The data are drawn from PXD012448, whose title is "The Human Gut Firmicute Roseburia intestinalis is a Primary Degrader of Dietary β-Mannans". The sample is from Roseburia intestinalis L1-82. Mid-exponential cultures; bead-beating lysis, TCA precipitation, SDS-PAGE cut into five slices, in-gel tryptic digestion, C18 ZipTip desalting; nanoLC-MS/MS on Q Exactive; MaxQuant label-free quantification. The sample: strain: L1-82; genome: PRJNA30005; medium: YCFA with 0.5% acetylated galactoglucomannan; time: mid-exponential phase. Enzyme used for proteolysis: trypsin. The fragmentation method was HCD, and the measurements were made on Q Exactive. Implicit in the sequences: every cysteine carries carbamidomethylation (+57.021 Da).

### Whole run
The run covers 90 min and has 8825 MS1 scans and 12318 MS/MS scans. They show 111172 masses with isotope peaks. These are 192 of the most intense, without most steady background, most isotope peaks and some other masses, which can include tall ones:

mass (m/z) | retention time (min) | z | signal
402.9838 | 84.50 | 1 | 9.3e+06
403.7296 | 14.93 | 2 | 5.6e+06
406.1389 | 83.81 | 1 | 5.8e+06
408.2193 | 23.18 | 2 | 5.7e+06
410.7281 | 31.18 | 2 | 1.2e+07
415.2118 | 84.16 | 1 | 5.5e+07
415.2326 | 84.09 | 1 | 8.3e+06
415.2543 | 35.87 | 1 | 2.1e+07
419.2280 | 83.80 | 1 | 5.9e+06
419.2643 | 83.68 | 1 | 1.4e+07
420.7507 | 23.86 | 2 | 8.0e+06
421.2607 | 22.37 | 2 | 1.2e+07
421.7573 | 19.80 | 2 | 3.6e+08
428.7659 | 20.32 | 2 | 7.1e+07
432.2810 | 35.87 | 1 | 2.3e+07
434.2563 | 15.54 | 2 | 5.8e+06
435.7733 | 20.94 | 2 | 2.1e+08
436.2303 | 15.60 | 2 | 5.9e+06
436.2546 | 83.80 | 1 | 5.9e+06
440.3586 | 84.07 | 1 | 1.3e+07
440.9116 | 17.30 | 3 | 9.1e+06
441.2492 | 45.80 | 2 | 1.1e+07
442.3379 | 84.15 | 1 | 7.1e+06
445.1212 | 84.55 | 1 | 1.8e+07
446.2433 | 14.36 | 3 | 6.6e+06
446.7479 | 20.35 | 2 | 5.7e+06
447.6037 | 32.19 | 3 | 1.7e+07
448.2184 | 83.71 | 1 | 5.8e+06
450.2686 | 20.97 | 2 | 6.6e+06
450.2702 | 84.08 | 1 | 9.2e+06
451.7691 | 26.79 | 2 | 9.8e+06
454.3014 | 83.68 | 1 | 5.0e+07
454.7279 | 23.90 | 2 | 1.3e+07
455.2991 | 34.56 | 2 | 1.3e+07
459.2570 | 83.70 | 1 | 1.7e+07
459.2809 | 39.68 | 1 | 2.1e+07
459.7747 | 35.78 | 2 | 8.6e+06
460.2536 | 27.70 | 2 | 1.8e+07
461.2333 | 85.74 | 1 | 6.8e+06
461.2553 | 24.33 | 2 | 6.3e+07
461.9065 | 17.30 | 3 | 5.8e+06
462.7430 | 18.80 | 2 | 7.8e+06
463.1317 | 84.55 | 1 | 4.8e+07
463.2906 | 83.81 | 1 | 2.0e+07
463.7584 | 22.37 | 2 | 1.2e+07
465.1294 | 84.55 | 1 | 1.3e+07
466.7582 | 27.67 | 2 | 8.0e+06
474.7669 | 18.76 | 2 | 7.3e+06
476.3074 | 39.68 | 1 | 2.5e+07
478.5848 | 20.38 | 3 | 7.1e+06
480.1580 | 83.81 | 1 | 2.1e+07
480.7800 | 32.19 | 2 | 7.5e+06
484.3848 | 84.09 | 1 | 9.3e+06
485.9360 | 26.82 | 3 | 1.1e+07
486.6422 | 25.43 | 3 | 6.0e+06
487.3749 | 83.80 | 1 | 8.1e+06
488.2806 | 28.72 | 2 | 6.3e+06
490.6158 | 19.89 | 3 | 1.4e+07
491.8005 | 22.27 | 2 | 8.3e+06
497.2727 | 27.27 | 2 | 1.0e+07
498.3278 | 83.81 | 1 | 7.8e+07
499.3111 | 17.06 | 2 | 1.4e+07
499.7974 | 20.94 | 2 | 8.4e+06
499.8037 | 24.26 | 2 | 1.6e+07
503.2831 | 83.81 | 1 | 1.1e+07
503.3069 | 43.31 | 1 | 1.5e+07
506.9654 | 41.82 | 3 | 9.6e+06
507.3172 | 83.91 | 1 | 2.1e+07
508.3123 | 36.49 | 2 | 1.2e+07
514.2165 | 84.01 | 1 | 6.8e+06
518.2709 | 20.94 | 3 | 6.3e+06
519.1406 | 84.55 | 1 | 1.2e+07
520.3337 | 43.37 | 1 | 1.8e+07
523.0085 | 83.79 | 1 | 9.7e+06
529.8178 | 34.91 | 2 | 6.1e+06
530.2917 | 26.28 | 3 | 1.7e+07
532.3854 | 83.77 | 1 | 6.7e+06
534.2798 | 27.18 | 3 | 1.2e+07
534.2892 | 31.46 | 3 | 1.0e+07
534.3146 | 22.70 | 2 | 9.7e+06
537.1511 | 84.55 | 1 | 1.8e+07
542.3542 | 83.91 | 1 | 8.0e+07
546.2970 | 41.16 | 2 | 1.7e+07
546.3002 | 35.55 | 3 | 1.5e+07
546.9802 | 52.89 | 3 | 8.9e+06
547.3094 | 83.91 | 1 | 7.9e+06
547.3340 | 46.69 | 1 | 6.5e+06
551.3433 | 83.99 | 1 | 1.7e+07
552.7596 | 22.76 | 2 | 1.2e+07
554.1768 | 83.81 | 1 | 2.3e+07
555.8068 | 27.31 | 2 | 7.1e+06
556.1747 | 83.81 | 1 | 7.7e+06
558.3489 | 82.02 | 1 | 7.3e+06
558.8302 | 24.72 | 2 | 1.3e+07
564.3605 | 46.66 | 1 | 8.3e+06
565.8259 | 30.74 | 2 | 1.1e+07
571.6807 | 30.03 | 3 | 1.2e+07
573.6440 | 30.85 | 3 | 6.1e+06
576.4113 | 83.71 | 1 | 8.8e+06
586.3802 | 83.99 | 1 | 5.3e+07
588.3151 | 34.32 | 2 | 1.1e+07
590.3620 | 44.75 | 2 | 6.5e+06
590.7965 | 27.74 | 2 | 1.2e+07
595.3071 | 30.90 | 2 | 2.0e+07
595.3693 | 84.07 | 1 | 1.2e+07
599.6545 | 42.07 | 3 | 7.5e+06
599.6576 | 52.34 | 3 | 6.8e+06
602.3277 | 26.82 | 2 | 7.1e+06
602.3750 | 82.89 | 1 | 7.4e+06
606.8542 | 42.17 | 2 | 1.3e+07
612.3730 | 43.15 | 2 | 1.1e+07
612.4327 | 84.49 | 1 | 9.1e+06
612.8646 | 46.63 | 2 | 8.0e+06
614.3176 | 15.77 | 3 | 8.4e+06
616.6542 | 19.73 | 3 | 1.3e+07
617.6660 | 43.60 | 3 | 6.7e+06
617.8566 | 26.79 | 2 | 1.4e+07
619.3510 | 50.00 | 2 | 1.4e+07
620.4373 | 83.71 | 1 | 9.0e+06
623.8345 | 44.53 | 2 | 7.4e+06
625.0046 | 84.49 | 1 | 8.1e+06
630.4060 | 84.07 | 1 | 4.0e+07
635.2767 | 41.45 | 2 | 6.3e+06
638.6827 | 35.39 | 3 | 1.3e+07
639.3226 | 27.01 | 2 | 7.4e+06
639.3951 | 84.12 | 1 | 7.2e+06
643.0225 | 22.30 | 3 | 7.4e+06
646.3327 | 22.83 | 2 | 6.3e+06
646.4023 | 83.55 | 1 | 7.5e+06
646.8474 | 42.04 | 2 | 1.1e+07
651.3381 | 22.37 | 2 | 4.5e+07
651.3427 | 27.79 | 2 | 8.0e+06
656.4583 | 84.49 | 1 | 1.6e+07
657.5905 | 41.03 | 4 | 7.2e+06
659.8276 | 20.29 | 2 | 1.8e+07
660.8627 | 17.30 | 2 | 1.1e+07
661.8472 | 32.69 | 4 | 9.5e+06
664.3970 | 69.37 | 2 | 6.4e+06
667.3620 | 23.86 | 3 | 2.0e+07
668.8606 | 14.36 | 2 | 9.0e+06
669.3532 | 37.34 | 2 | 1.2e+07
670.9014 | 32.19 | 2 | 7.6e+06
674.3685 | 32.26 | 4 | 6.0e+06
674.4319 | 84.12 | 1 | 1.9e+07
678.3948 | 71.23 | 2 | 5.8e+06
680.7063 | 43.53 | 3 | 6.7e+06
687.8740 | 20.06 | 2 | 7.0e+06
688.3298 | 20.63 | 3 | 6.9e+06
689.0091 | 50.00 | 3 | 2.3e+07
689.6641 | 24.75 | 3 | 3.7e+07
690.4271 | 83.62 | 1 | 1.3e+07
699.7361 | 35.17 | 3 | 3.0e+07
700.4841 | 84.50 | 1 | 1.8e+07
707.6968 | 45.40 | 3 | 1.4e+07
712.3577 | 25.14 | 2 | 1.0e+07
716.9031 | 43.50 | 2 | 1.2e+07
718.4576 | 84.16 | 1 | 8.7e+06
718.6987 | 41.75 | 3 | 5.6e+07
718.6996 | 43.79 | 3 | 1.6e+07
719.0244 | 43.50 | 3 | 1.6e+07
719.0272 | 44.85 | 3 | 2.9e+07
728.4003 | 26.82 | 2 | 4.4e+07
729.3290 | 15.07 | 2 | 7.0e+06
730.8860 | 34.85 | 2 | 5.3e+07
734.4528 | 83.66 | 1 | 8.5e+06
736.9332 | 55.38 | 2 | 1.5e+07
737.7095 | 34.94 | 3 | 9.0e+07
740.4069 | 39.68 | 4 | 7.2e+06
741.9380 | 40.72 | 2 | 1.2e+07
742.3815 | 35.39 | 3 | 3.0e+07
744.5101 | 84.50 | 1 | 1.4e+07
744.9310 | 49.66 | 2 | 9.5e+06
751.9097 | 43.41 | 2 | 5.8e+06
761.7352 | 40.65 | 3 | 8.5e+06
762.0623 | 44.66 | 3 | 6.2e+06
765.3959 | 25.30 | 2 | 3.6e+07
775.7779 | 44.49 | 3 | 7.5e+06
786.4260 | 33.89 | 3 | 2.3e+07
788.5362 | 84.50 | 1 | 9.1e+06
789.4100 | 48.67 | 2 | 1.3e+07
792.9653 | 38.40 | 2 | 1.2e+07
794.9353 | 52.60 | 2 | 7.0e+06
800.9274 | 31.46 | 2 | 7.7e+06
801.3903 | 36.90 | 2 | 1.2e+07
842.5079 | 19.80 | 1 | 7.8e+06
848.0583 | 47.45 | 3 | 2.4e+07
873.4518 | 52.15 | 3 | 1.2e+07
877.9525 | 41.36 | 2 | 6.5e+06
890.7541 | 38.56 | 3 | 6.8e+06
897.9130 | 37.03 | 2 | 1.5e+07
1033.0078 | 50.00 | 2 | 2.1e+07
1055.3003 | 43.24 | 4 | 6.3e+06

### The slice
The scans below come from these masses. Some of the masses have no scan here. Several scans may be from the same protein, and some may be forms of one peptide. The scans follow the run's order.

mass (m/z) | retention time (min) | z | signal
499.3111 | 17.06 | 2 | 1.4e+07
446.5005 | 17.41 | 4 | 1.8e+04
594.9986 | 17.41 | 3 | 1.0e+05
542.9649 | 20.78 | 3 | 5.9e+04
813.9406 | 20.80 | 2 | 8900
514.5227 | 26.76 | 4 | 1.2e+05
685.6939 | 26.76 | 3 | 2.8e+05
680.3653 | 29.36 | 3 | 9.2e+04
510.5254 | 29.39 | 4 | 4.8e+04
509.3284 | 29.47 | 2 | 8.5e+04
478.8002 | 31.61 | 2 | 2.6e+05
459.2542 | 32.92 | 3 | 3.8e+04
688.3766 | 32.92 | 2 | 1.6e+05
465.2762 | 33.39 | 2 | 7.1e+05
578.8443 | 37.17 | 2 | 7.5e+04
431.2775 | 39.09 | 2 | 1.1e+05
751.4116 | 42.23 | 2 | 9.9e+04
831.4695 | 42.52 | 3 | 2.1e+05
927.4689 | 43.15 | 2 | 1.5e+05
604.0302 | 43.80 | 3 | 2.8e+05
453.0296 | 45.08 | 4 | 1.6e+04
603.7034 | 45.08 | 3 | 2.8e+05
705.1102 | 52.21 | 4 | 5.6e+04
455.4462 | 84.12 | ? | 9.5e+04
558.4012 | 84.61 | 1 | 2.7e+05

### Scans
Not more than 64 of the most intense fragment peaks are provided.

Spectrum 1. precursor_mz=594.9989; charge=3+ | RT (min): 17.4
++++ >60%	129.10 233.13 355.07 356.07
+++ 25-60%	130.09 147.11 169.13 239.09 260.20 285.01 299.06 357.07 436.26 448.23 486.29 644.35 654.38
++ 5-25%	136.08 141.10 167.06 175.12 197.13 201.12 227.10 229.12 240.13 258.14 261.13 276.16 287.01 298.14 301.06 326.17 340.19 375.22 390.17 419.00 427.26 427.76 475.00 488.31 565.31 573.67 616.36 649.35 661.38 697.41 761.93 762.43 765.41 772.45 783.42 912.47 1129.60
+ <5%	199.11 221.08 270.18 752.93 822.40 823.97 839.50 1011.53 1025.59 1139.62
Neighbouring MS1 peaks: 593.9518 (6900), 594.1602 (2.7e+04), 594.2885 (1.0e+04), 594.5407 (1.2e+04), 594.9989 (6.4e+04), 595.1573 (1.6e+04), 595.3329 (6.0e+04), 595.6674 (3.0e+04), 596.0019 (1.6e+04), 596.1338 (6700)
Leading candidate: RYQPVKVEEPAPELK
Match probability: 0.99
Competing matches: nothing close
From: Stage 0 sporulation protein A homolog (srrA_8, C7GG58)
Peak assignments:
y1-H2O	129.10
y1-NH3	130.09
Y immonium	136.08
y1	147.11
y2	260.20
int. EPA	298.14
int. PEL	340.19
b7-H2O²⁺	427.26
b7-H2O²⁺+i	427.76
b7²⁺	436.26
b3	448.23
y4	486.29
b9²⁺	565.31
a5	616.36
b5	644.35
b11²⁺	649.35
y6	654.38
y7-H2O	765.41
b6	772.45
y7	783.42
y8	912.47
y9	1011.53
b9	1129.60
y10	1139.62

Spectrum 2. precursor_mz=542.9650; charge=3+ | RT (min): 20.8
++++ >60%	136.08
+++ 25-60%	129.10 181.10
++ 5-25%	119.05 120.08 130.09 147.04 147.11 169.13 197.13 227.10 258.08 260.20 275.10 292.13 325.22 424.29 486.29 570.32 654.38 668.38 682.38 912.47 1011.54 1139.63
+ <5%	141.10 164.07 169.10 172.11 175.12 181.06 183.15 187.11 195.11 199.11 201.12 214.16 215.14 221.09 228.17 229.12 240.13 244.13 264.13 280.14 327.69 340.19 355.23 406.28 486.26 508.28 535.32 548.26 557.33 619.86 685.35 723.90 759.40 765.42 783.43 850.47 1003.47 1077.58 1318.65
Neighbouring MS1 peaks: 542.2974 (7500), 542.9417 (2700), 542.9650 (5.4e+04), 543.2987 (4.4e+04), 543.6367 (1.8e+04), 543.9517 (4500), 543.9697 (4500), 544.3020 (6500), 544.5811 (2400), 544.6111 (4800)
Relative to scan 1, the neutral mass is about 156.10 Da lighter. The peaks in common include that scan's y1, y2, y4, y6, y7, y8, y9 and y10. Shifted by that mass: that scan's b3 to 292.13 (b2 here).
Leading candidate: YQPVKVEEPAPELK
Match probability: 0.99
Competing matches: nothing close
From: Stage 0 sporulation protein A homolog (srrA_8, C7GG58)
Peak assignments:
y1-H2O	129.10
y1-NH3	130.09
Y immonium	136.08
int. PA-CO	141.10
y1	147.11
int. PA	169.10
int. PV-CO	169.13
int. PV	197.13
int. EP-CO	199.11
int. VE-CO	201.12
int. EP	227.10
int. VK	228.17
int. VE	229.12
y2	260.20
a2	264.13
b2-NH3	275.10
b2	292.13
int. PVK	325.22
y6²⁺	327.69
int. PEL	340.19
int. PVKV	424.29
int. KVEE	486.26
y4	486.29
int. PAPEL	508.28
y5	557.33
y10²⁺	570.32
y11²⁺	619.86
y6	654.38
y12²⁺	668.38
int. PVKVEE	682.38
y13-NH3²⁺	723.90
y7-H2O	765.42
y7	783.43
y8	912.47
y9	1011.54
y10	1139.63

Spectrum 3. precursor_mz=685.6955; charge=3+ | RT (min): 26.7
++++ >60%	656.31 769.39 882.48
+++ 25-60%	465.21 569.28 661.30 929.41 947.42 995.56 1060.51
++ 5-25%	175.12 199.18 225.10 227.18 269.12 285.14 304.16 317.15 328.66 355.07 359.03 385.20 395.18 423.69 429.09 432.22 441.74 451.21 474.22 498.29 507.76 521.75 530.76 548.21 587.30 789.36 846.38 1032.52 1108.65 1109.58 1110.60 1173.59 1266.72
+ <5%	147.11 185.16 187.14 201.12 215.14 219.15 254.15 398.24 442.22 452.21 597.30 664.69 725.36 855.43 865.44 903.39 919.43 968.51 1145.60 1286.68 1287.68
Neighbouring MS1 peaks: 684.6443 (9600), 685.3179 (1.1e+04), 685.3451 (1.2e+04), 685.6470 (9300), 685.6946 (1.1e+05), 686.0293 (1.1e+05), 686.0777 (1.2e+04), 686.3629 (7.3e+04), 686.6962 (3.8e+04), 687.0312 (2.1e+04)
Leading candidate: M(ox)RDEIQGTILIISHQER
Match probability: 0.99
Competing matches: nothing close
From: Lipopolysaccharide export system ATP-binding protein LptB (lptB_1, C7GG34)
Peak assignments:
y1	175.12
int. TI-CO	187.14
int. IL-CO	199.18
int. IS	201.12
int. TI	215.14
int. SH	225.10
int. IL	227.18
y4²⁺	285.14
y2	304.16
y5²⁺	328.66
y6²⁺	385.20
b6²⁺	395.18
b7²⁺	423.69
y3	432.22
y7²⁺	441.74
b8-H2O²⁺	465.21
b8²⁺	474.22
y8²⁺	498.29
b9-H2O²⁺	521.75
b9²⁺	530.76
b4	548.21
y4	569.28
b10²⁺	587.30
b5-CH4SO	597.30
y5	656.31
b5	661.30
b6-CH4SO	725.36
y6	769.39
b6	789.36
b7	846.38
y7	882.48
a8	919.43
b8-H2O	929.41
b8	947.42
y8	995.56
a9	1032.52
b9	1060.51
y9	1108.65
a10	1145.60
b10	1173.59
y11	1266.72
b11	1286.68
b11+i	1287.68

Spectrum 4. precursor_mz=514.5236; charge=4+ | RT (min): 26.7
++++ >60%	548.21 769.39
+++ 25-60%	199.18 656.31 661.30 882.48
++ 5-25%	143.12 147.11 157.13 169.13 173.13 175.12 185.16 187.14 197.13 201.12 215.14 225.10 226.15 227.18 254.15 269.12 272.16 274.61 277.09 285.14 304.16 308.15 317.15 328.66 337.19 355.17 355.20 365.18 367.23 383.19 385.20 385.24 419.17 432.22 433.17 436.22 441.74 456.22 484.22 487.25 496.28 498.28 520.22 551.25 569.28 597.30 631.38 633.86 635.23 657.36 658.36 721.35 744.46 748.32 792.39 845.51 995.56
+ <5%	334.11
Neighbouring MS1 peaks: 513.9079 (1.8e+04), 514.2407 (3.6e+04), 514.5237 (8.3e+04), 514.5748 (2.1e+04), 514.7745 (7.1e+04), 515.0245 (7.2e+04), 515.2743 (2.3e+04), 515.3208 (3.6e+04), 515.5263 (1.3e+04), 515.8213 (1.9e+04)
Same neutral mass as scan 3, in a different charge state and at about the same time. The peaks in common include that scan's y5, y5²⁺, y6, y6²⁺, y7, y7²⁺, y8 and y8²⁺.
Leading candidate: M(ox)RDEIQGTILIISHQER
Match probability: 0.99
Competing matches: nothing close
From: Lipopolysaccharide export system ATP-binding protein LptB (lptB_1, C7GG34)
Peak assignments:
int. IS-CO	173.13
y1	175.12
int. TI-CO	187.14
int. TI-H2O	197.13
int. IL-CO	199.18
int. IS	201.12
int. TI	215.14
int. SH	225.10
int. IL	227.18
int. GTI-H2O	254.15
int. GTI	272.16
b4²⁺	274.61
y4²⁺	285.14
y2	304.16
y5²⁺	328.66
b3-CH4SO	355.17
y6²⁺	385.20
int. GTIL	385.24
b3	419.17
y3	432.22
y7²⁺	441.74
b4-CH4SO	484.22
y8²⁺	498.28
a4	520.22
b4	548.21
y4	569.28
b5-CH4SO	597.30
y11²⁺	633.86
y5	656.31
b5	661.30
y6	769.39
y7	882.48
y8	995.56
Probably co-isolated: M(ox)EGVSDIAGIDAAM(ox)K, 3+, precursor 513.91. Ions: y1 147.11, b2 277.09, b3 334.11, y3 365.18, b4 433.17, y4 436.22, y5 551.25, b6 635.23, y7 721.35, b7 748.32, y8 792.39

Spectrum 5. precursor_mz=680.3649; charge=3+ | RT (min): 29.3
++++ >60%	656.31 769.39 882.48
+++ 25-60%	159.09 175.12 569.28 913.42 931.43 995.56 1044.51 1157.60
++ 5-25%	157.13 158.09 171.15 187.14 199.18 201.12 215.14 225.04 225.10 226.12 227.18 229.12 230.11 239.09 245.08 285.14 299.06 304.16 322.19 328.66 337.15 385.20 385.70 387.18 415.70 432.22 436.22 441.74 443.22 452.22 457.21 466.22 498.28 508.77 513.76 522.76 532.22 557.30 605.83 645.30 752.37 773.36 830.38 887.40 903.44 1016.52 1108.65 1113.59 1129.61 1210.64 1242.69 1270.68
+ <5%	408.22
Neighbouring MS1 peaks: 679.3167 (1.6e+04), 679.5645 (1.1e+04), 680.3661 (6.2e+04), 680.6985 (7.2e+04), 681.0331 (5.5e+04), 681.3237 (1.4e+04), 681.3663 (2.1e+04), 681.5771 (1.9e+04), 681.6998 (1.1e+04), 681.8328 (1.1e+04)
Against scan 3, this peptide measures about 15.99 Da lighter. Shared peaks include scan 3's y5²⁺, y6, y6²⁺, y7, y7²⁺, y8, y8²⁺ and y9. Moved by the same mass, divided by the ion's charge: scan 3's b4 to 532.22, b5 to 645.30, b6 to 773.36, b6²⁺ to 387.18, b7 to 830.38.
Leading candidate: MRDEIQGTILIISHQER
Match probability: 0.99
Competing matches: nothing close
From: Lipopolysaccharide export system ATP-binding protein LptB (lptB_1, C7GG34)
Peak assignments:
y1-NH3	158.09
y1	175.12
int. TI-CO	187.14
int. IL-CO	199.18
int. IS	201.12
int. TI	215.14
int. SH	225.10
int. IL	227.18
int. DE	245.08
y4²⁺	285.14
y2	304.16
y5²⁺	328.66
y6²⁺	385.20
b6²⁺	387.18
b7²⁺	415.70
y3	432.22
y7²⁺	441.74
b8-H2O²⁺	457.21
b8²⁺	466.22
y8²⁺	498.28
b9-H2O²⁺	513.76
b9²⁺	522.76
b4	532.22
y4	569.28
b5	645.30
y5	656.31
y6-NH3	752.37
y6	769.39
b6	773.36
b7	830.38
y7	882.48
a8	903.44
b8-H2O	913.42
b8	931.43
y8	995.56
a9	1016.52
b9	1044.51
y9	1108.65
a10	1129.61
b10	1157.60
a11	1242.69
b11	1270.68

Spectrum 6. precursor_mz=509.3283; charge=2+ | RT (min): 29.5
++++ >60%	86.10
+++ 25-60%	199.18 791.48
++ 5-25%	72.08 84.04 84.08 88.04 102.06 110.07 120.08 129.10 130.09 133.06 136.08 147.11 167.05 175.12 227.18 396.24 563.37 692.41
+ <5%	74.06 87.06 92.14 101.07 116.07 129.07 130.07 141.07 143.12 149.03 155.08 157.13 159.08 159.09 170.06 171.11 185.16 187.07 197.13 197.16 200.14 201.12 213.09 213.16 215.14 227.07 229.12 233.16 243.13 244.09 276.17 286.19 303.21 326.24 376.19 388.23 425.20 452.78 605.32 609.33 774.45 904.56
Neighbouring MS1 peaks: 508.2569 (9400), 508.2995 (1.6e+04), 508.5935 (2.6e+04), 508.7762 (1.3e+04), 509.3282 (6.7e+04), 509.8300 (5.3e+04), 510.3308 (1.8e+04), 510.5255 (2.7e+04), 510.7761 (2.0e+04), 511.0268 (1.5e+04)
Leading candidate: LIVEFLKR
Match probability: 0.99
Competing matches: nothing close
From: Cytosol non-specific dipeptidase (pepD_2, A0AAQ2UDT3)
Peak assignments:
V immonium	72.08
E-H2O immonium	84.04
K-NH3 immonium	84.08
L/I immonium	86.10
E immonium	102.06
F immonium	120.08
y1	175.12
int. IV-CO	185.16
a2	199.18
int. VE-CO	201.12
int. IV	213.16
b2	227.18
int. VE	229.12
y2-NH3	286.19
y2	303.21
b3	326.24
int. VEF	376.19
y6²⁺	396.24
y7²⁺	452.78
y4	563.37
y5	692.41
y6-NH3	774.45
y6	791.48
y7	904.56

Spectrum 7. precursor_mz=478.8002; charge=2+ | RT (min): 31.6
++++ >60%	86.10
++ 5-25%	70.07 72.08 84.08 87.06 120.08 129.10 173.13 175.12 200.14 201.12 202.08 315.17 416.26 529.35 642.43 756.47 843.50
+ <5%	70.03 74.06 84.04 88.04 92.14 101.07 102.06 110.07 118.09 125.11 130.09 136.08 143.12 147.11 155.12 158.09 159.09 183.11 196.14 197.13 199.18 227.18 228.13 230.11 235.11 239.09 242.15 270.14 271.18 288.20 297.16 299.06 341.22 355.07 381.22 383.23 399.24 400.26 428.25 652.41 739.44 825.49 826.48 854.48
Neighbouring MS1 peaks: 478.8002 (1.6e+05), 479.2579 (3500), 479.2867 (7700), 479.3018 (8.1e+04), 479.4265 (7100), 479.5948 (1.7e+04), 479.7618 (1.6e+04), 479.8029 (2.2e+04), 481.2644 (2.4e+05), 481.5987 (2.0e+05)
Leading candidate: no confident match

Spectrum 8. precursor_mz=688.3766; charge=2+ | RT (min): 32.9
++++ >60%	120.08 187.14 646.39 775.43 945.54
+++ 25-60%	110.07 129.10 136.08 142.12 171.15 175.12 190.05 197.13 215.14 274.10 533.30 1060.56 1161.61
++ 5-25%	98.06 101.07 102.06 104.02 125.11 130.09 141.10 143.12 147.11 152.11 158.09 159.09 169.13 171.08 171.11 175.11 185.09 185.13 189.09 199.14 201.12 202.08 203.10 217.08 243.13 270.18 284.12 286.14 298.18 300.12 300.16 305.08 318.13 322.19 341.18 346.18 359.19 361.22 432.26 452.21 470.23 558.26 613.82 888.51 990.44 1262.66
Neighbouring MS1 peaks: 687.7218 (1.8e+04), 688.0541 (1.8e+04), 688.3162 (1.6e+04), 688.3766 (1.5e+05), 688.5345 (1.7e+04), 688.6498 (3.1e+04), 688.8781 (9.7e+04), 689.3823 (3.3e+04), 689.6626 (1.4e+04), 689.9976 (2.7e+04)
Leading candidate: LTTDGLELTASVR
Match probability: 0.99
Competing matches: nothing close
From: Cytosol non-specific dipeptidase (pepD_2, A0AAQ2UDT3)
Peak assignments:
E immonium	102.06
int. GL-CO	143.12
y1-NH3	158.09
int. GL	171.11
int. TT-CO	175.11
y1	175.12
int. TT-H2O	185.09
a2	187.14
int. TD-CO	189.09
b2-H2O	197.13
int. TT	203.10
b2	215.14
int. TD	217.08
int. LE	243.13
int. TDG	274.10
int. DGL	286.14
b3-H2O	298.18
int. TTD-H2O	300.12
int. GLE	300.16
int. TTD	318.13
int. TASV	359.19
y3	361.22
y4	432.26
b5-H2O	470.23
y5	533.30
y6	646.39
y7	775.43
y8	888.51
y9	945.54
y10	1060.56
y11	1161.61
y12	1262.66

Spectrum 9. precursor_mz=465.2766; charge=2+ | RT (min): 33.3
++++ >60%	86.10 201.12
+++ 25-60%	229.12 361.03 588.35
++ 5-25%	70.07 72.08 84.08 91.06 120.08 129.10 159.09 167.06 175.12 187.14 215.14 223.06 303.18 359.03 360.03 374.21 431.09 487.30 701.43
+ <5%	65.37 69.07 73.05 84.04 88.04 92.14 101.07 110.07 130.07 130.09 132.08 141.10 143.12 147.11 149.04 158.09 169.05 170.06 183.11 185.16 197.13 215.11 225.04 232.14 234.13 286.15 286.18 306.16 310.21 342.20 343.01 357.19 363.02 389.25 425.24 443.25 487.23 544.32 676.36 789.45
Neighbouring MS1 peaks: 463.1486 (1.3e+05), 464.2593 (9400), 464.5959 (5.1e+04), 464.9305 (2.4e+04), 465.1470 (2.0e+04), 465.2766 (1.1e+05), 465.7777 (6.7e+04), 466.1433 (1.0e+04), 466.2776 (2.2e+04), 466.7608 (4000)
Leading candidate: DLITIAAGR
Match probability: 0.99
Competing matches: nothing close
From: Lipopolysaccharide export system ATP-binding protein LptB (lptB_1, C7GG34)
Peak assignments:
L/I immonium	86.10
a1	88.04
y1-NH3	158.09
y1	175.12
int. IT-CO	187.14
int. IT-H2O	197.13
a2	201.12
y2-NH3	215.11
int. IT	215.14
b2	229.12
y2	232.14
y3-NH3	286.15
int. TIA	286.18
y3	303.18
b3	342.20
y4-NH3	357.19
y4	374.21
b4-H2O	425.24
b4	443.25
y5	487.30
y6	588.35
y7	701.43

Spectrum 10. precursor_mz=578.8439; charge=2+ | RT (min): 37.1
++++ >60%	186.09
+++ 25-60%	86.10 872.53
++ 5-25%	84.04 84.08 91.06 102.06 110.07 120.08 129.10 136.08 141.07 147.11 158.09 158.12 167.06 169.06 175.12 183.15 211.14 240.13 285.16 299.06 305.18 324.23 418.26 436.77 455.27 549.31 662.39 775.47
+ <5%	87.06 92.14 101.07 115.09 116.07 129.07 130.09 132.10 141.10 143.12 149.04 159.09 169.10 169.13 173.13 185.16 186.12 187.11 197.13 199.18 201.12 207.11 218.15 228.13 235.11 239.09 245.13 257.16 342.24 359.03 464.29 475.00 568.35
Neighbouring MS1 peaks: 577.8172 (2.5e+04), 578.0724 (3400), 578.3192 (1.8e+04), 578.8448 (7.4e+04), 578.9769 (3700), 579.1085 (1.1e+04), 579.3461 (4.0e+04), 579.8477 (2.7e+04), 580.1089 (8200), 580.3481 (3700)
Leading candidate: ANVPIIMLSAK
Match probability: 0.99
Competing matches: nothing close
From: Stage 0 sporulation protein A homolog (srrA_8, C7GG58)
Peak assignments:
K-NH3 immonium	84.08
L/I immonium	86.10
N immonium	87.06
y1-H2O	129.10
y1-NH3	130.09
y1	147.11
a2	158.09
b2-NH3	169.06
int. VP-CO	169.13
int. PI-CO	183.15
b2	186.09
int. VP	197.13
y2-NH3	201.12
int. PI	211.14
y2	218.15
int. IM	245.13
a3	257.16
b3	285.16
y3	305.18
int. PII	324.23
y4	418.26
y8²⁺	436.77
int. PIIM	455.27
y5	549.31
int. PIIML	568.35
y6	662.39
y7	775.47
y8	872.53

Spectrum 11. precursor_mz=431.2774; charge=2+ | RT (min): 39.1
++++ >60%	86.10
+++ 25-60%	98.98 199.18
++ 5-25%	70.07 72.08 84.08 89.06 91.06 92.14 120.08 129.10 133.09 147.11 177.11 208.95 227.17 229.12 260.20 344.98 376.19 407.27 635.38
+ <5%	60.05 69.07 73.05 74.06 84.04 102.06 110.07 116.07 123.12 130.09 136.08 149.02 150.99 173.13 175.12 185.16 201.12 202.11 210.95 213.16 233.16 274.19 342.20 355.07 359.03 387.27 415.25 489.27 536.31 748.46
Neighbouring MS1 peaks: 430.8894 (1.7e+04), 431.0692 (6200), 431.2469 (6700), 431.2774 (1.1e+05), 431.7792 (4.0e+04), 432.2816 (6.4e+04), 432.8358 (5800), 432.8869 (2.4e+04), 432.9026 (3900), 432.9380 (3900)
Against scan 6, the neutral mass is about 156.10 Da lighter. Recurring here: scan 6's b2. Moved by the same mass: that scan's y2 to 147.11 (y1 here), y4 to 407.27 (y3 here), y5 to 536.31 (y4 here), y6 to 635.38 (y5 here), y7 to 748.46 (y6 here).
Leading candidate: LIVEFLK
Match probability: 0.99
Competing matches: nothing close
From: Cytosol non-specific dipeptidase (pepD_2, A0AAQ2UDT3)
Peak assignments:
V immonium	72.08
E-H2O immonium	84.04
K-NH3 immonium	84.08
L/I immonium	86.10
E immonium	102.06
F immonium	120.08
y1-H2O	129.10
y1-NH3	130.09
y1	147.11
int. IV-CO	185.16
a2	199.18
int. VE-CO	201.12
int. IV	213.16
b2	227.17
int. VE	229.12
y2	260.20
int. IVE	342.20
int. VEF	376.19
y3	407.27
int. IVEF	489.27
y4	536.31
y5	635.38
y6	748.46

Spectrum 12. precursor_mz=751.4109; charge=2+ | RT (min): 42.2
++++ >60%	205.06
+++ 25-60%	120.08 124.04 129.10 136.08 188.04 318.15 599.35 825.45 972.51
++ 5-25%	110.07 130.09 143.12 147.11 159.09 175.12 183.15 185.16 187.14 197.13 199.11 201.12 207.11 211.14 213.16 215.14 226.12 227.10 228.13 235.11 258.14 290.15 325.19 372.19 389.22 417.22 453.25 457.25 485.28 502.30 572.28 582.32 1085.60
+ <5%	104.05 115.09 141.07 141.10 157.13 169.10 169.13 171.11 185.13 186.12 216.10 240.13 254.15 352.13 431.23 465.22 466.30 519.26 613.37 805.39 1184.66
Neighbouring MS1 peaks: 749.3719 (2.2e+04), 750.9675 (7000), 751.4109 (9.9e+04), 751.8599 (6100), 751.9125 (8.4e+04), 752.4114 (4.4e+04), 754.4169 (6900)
Leading candidate: GM(ox)IVLFPEPLNQK
Match probability: 0.99
Competing matches: nothing close
From: Low molecular weight phosphotyrosine protein phosphatase (ywle, C7G5G7)
Peak assignments:
M immonium	104.05
F immonium	120.08
y1-H2O	129.10
y1-NH3	130.09
b2-CH4SO	141.07
y1	147.11
int. PL-CO	183.15
int. IV-CO	185.16
int. PE-CO	199.11
b2	205.06
int. PL	211.14
int. IV	213.16
int. PE	227.10
int. LN	228.13
b3-CH4SO	254.15
y2-NH3	258.14
a3	290.15
b3	318.15
int. PLN	325.19
y3-NH3	372.19
y3	389.22
b4	417.22
int. PLNQ	453.25
b5-CH4SO	466.30
y5-NH3	582.32
y5	599.35
b6-CH4SO	613.37
y7	825.45
y8	972.51
y9	1085.60
y10	1184.66

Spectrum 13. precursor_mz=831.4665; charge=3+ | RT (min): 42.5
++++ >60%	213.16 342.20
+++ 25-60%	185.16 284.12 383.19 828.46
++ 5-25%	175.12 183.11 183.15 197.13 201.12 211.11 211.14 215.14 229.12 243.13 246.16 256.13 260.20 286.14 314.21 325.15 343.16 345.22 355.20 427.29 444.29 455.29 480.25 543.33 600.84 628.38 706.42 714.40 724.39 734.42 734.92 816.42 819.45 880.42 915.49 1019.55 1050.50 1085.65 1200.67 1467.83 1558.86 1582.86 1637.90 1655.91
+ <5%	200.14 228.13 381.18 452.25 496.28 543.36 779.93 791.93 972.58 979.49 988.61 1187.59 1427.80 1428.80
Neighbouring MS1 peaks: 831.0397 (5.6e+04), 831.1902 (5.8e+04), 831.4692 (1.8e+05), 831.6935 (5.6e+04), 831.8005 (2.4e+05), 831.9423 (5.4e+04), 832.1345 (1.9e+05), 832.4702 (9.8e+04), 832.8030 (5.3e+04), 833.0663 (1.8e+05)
Leading candidate: no confident match

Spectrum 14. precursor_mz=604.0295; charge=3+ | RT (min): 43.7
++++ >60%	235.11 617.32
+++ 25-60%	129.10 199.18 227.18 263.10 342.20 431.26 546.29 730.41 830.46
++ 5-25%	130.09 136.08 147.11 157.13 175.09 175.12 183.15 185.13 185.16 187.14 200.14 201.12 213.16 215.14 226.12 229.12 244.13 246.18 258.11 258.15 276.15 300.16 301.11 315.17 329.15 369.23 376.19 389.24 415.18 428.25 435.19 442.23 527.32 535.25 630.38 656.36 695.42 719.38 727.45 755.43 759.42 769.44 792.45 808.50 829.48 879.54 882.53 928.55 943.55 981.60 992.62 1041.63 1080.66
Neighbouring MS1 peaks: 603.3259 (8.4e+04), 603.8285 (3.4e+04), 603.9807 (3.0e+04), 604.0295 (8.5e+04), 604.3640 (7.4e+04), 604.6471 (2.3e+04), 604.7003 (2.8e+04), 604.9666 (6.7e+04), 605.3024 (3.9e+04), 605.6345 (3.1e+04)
Leading candidate: ILDIADKIVVIAN(deam)GQVK
Match probability: 0.99
Competing matches: nothing close
From: Lipopolysaccharide export system ATP-binding protein LptB (lptB_1, C7GG34)
Peak assignments:
y1-H2O	129.10
y1-NH3	130.09
y1	147.11
a2	199.18
b2	227.18
y2	246.18
int. DIA	300.16
int. N(deam)GQ	301.11
int. ADK	315.17
b3	342.20
int. DIAD	415.18
int. IADK	428.25
y4	431.26
y5	546.29
y6	617.32
y7	730.41
b7	769.44
y15²⁺	792.45
y8	829.48
b8	882.53
y9	928.55
b9	981.60
y10	1041.63
b10	1080.66

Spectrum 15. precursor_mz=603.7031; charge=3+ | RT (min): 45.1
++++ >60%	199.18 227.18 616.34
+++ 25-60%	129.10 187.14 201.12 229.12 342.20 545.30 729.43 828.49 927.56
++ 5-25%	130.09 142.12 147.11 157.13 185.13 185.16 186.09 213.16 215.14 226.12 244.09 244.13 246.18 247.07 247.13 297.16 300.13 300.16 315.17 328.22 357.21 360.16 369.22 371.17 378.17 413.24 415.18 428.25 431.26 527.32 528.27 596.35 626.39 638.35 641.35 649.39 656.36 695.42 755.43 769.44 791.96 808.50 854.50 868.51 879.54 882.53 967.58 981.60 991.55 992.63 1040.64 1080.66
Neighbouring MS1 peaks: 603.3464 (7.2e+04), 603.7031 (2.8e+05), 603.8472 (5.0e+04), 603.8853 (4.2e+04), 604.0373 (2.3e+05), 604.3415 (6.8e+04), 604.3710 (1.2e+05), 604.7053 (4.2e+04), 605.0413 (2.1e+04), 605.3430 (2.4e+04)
Against scan 14, the neutral mass is about 0.98 Da lighter. Shared peaks include scan 14's b3, b7, b8, b9, b10, y1, y2 and y4. Moved by the same mass: that scan's y5 to 545.30, y6 to 616.34, y7 to 729.43, y8 to 828.49, y9 to 927.56.
Leading candidate: ILDIADKIVVIANGQVK
Match probability: 0.99
Competing matches: nothing close
From: Lipopolysaccharide export system ATP-binding protein LptB (lptB_1, C7GG34)
Peak assignments:
y1-H2O	129.10
y1-NH3	130.09
y1	147.11
int. IA-CO	157.13
int. IA	185.13
int. IV-CO	185.16
int. AN	186.09
a2	199.18
int. LD-CO	201.12
int. IV	213.16
b2	227.18
int. LD	229.12
int. DK	244.13
y2	246.18
int. NGQ	300.13
int. DIA	300.16
int. ADK	315.17
b3	342.20
y3-NH3	357.21
int. ANGQ	371.17
int. LDIA	413.24
int. DIAD	415.18
int. IADK	428.25
y4	431.26
y5-NH3	528.27
y5	545.30
y6	616.34
b6	641.35
y7	729.43
b7	769.44
y15²⁺	791.96
y8	828.49
b8	882.53
y9	927.56
b9	981.60
y10	1040.64
b10	1080.66

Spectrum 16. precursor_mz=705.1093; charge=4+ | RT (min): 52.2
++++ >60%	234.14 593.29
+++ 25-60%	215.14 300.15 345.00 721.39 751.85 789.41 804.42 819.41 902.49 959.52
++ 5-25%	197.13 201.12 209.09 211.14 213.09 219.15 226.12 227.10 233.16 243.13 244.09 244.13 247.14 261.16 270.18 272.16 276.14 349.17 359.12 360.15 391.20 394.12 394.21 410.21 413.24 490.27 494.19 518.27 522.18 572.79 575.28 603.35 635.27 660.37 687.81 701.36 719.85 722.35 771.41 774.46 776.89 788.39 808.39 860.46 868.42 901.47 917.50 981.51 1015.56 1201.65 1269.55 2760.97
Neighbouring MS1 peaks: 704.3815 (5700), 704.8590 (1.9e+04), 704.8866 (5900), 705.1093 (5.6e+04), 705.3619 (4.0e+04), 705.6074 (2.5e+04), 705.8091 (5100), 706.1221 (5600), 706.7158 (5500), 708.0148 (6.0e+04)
Leading candidate: GEIFDKVLGLELGADDYIM(ox)KPFDSK isolated at M+1
Match probability: 0.99
Competing matches: nothing close
From: Stage 0 sporulation protein A homolog (srrA_8, C7GG58)
Peak assignments:
int. EI-CO	215.14
int. IF-CO	233.16
y2	234.14
int. EI	243.13
int. GAD	244.09
int. DK	244.13
int. IF	261.16
int. VLG	270.18
a3	272.16
int. M(ox)K	276.14
b3	300.15
y3	349.17
int. GADD	359.12
int. PFD	360.15
int. FDK	391.20
int. DDY	394.12
int. LGLE	413.24
int. FDKV	490.27
y9²⁺	572.79
y5-H2O	575.28
y5	593.29
y11²⁺	687.81
y13-CH4SO²⁺	719.85
y6	721.39
y13²⁺	751.85
b7-H2O	771.41
b7	789.41
y7-CH4SO	804.42
y14²⁺	808.39
y7	868.42
b8	902.49
y8-CH4SO	917.50
b9	959.52
y8	981.51
b11	1201.65

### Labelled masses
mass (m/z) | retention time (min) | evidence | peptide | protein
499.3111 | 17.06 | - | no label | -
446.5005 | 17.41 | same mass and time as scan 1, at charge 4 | RYQPVKVEEPAPELK | Stage 0 sporulation protein A homolog (C7GG58)
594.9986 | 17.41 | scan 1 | RYQPVKVEEPAPELK | Stage 0 sporulation protein A homolog (C7GG58)
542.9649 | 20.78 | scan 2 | YQPVKVEEPAPELK | Stage 0 sporulation protein A homolog (C7GG58)
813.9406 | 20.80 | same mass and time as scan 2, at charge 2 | YQPVKVEEPAPELK | Stage 0 sporulation protein A homolog (C7GG58)
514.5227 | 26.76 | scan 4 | M(ox)RDEIQGTILIISHQER | Lipopolysaccharide export system ATP-binding protein LptB (C7GG34)
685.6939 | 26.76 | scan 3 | M(ox)RDEIQGTILIISHQER | Lipopolysaccharide export system ATP-binding protein LptB (C7GG34)
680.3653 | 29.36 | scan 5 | MRDEIQGTILIISHQER | Lipopolysaccharide export system ATP-binding protein LptB (C7GG34)
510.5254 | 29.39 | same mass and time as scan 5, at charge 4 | MRDEIQGTILIISHQER | Lipopolysaccharide export system ATP-binding protein LptB (C7GG34)
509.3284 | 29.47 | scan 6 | LIVEFLKR | Cytosol non-specific dipeptidase (A0AAQ2UDT3)
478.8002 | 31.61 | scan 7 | no label | -
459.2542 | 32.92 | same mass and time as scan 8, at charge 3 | LTTDGLELTASVR | Cytosol non-specific dipeptidase (A0AAQ2UDT3)
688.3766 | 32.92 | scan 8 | LTTDGLELTASVR | Cytosol non-specific dipeptidase (A0AAQ2UDT3)
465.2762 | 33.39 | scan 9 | DLITIAAGR | Lipopolysaccharide export system ATP-binding protein LptB (C7GG34)
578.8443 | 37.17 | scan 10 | ANVPIIMLSAK | Stage 0 sporulation protein A homolog (C7GG58)
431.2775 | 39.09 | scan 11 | LIVEFLK | Cytosol non-specific dipeptidase (A0AAQ2UDT3)
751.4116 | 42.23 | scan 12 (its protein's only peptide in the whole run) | GM(ox)IVLFPEPLNQK | ywle (rests on one peptide)
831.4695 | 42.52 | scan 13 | no label | -
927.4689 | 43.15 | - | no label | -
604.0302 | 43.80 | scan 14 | ILDIADKIVVIAN(deam)GQVK | Lipopolysaccharide export system ATP-binding protein LptB (C7GG34)
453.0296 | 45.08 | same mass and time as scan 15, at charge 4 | ILDIADKIVVIANGQVK | Lipopolysaccharide export system ATP-binding protein LptB (C7GG34)
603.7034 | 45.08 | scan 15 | ILDIADKIVVIANGQVK | Lipopolysaccharide export system ATP-binding protein LptB (C7GG34)
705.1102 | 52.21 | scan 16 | GEIFDKVLGLELGADDYIM(ox)KPFDSK isolated at M+1 | Stage 0 sporulation protein A homolog (C7GG58)
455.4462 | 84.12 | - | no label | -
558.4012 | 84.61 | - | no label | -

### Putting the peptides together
- Scans 1, 2, 10 and 16: 4 peptides of Stage 0 sporulation protein A homolog (srrA_8, C7GG58). These scans cover residues 74-109 and 121-135 of its 234 residues.
- Scans 3, 4, 5, 9, 14 and 15: 3 peptides of Lipopolysaccharide export system ATP-binding protein LptB (lptB_1, C7GG34). These scans cover residues 98-106 and 181-214 of its 240 residues.
- Scans 6, 8 and 11: 3 peptides of Cytosol non-specific dipeptidase (pepD_2, A0AAQ2UDT3). These scans cover residues 355-367 and 476-483 of its 485 residues.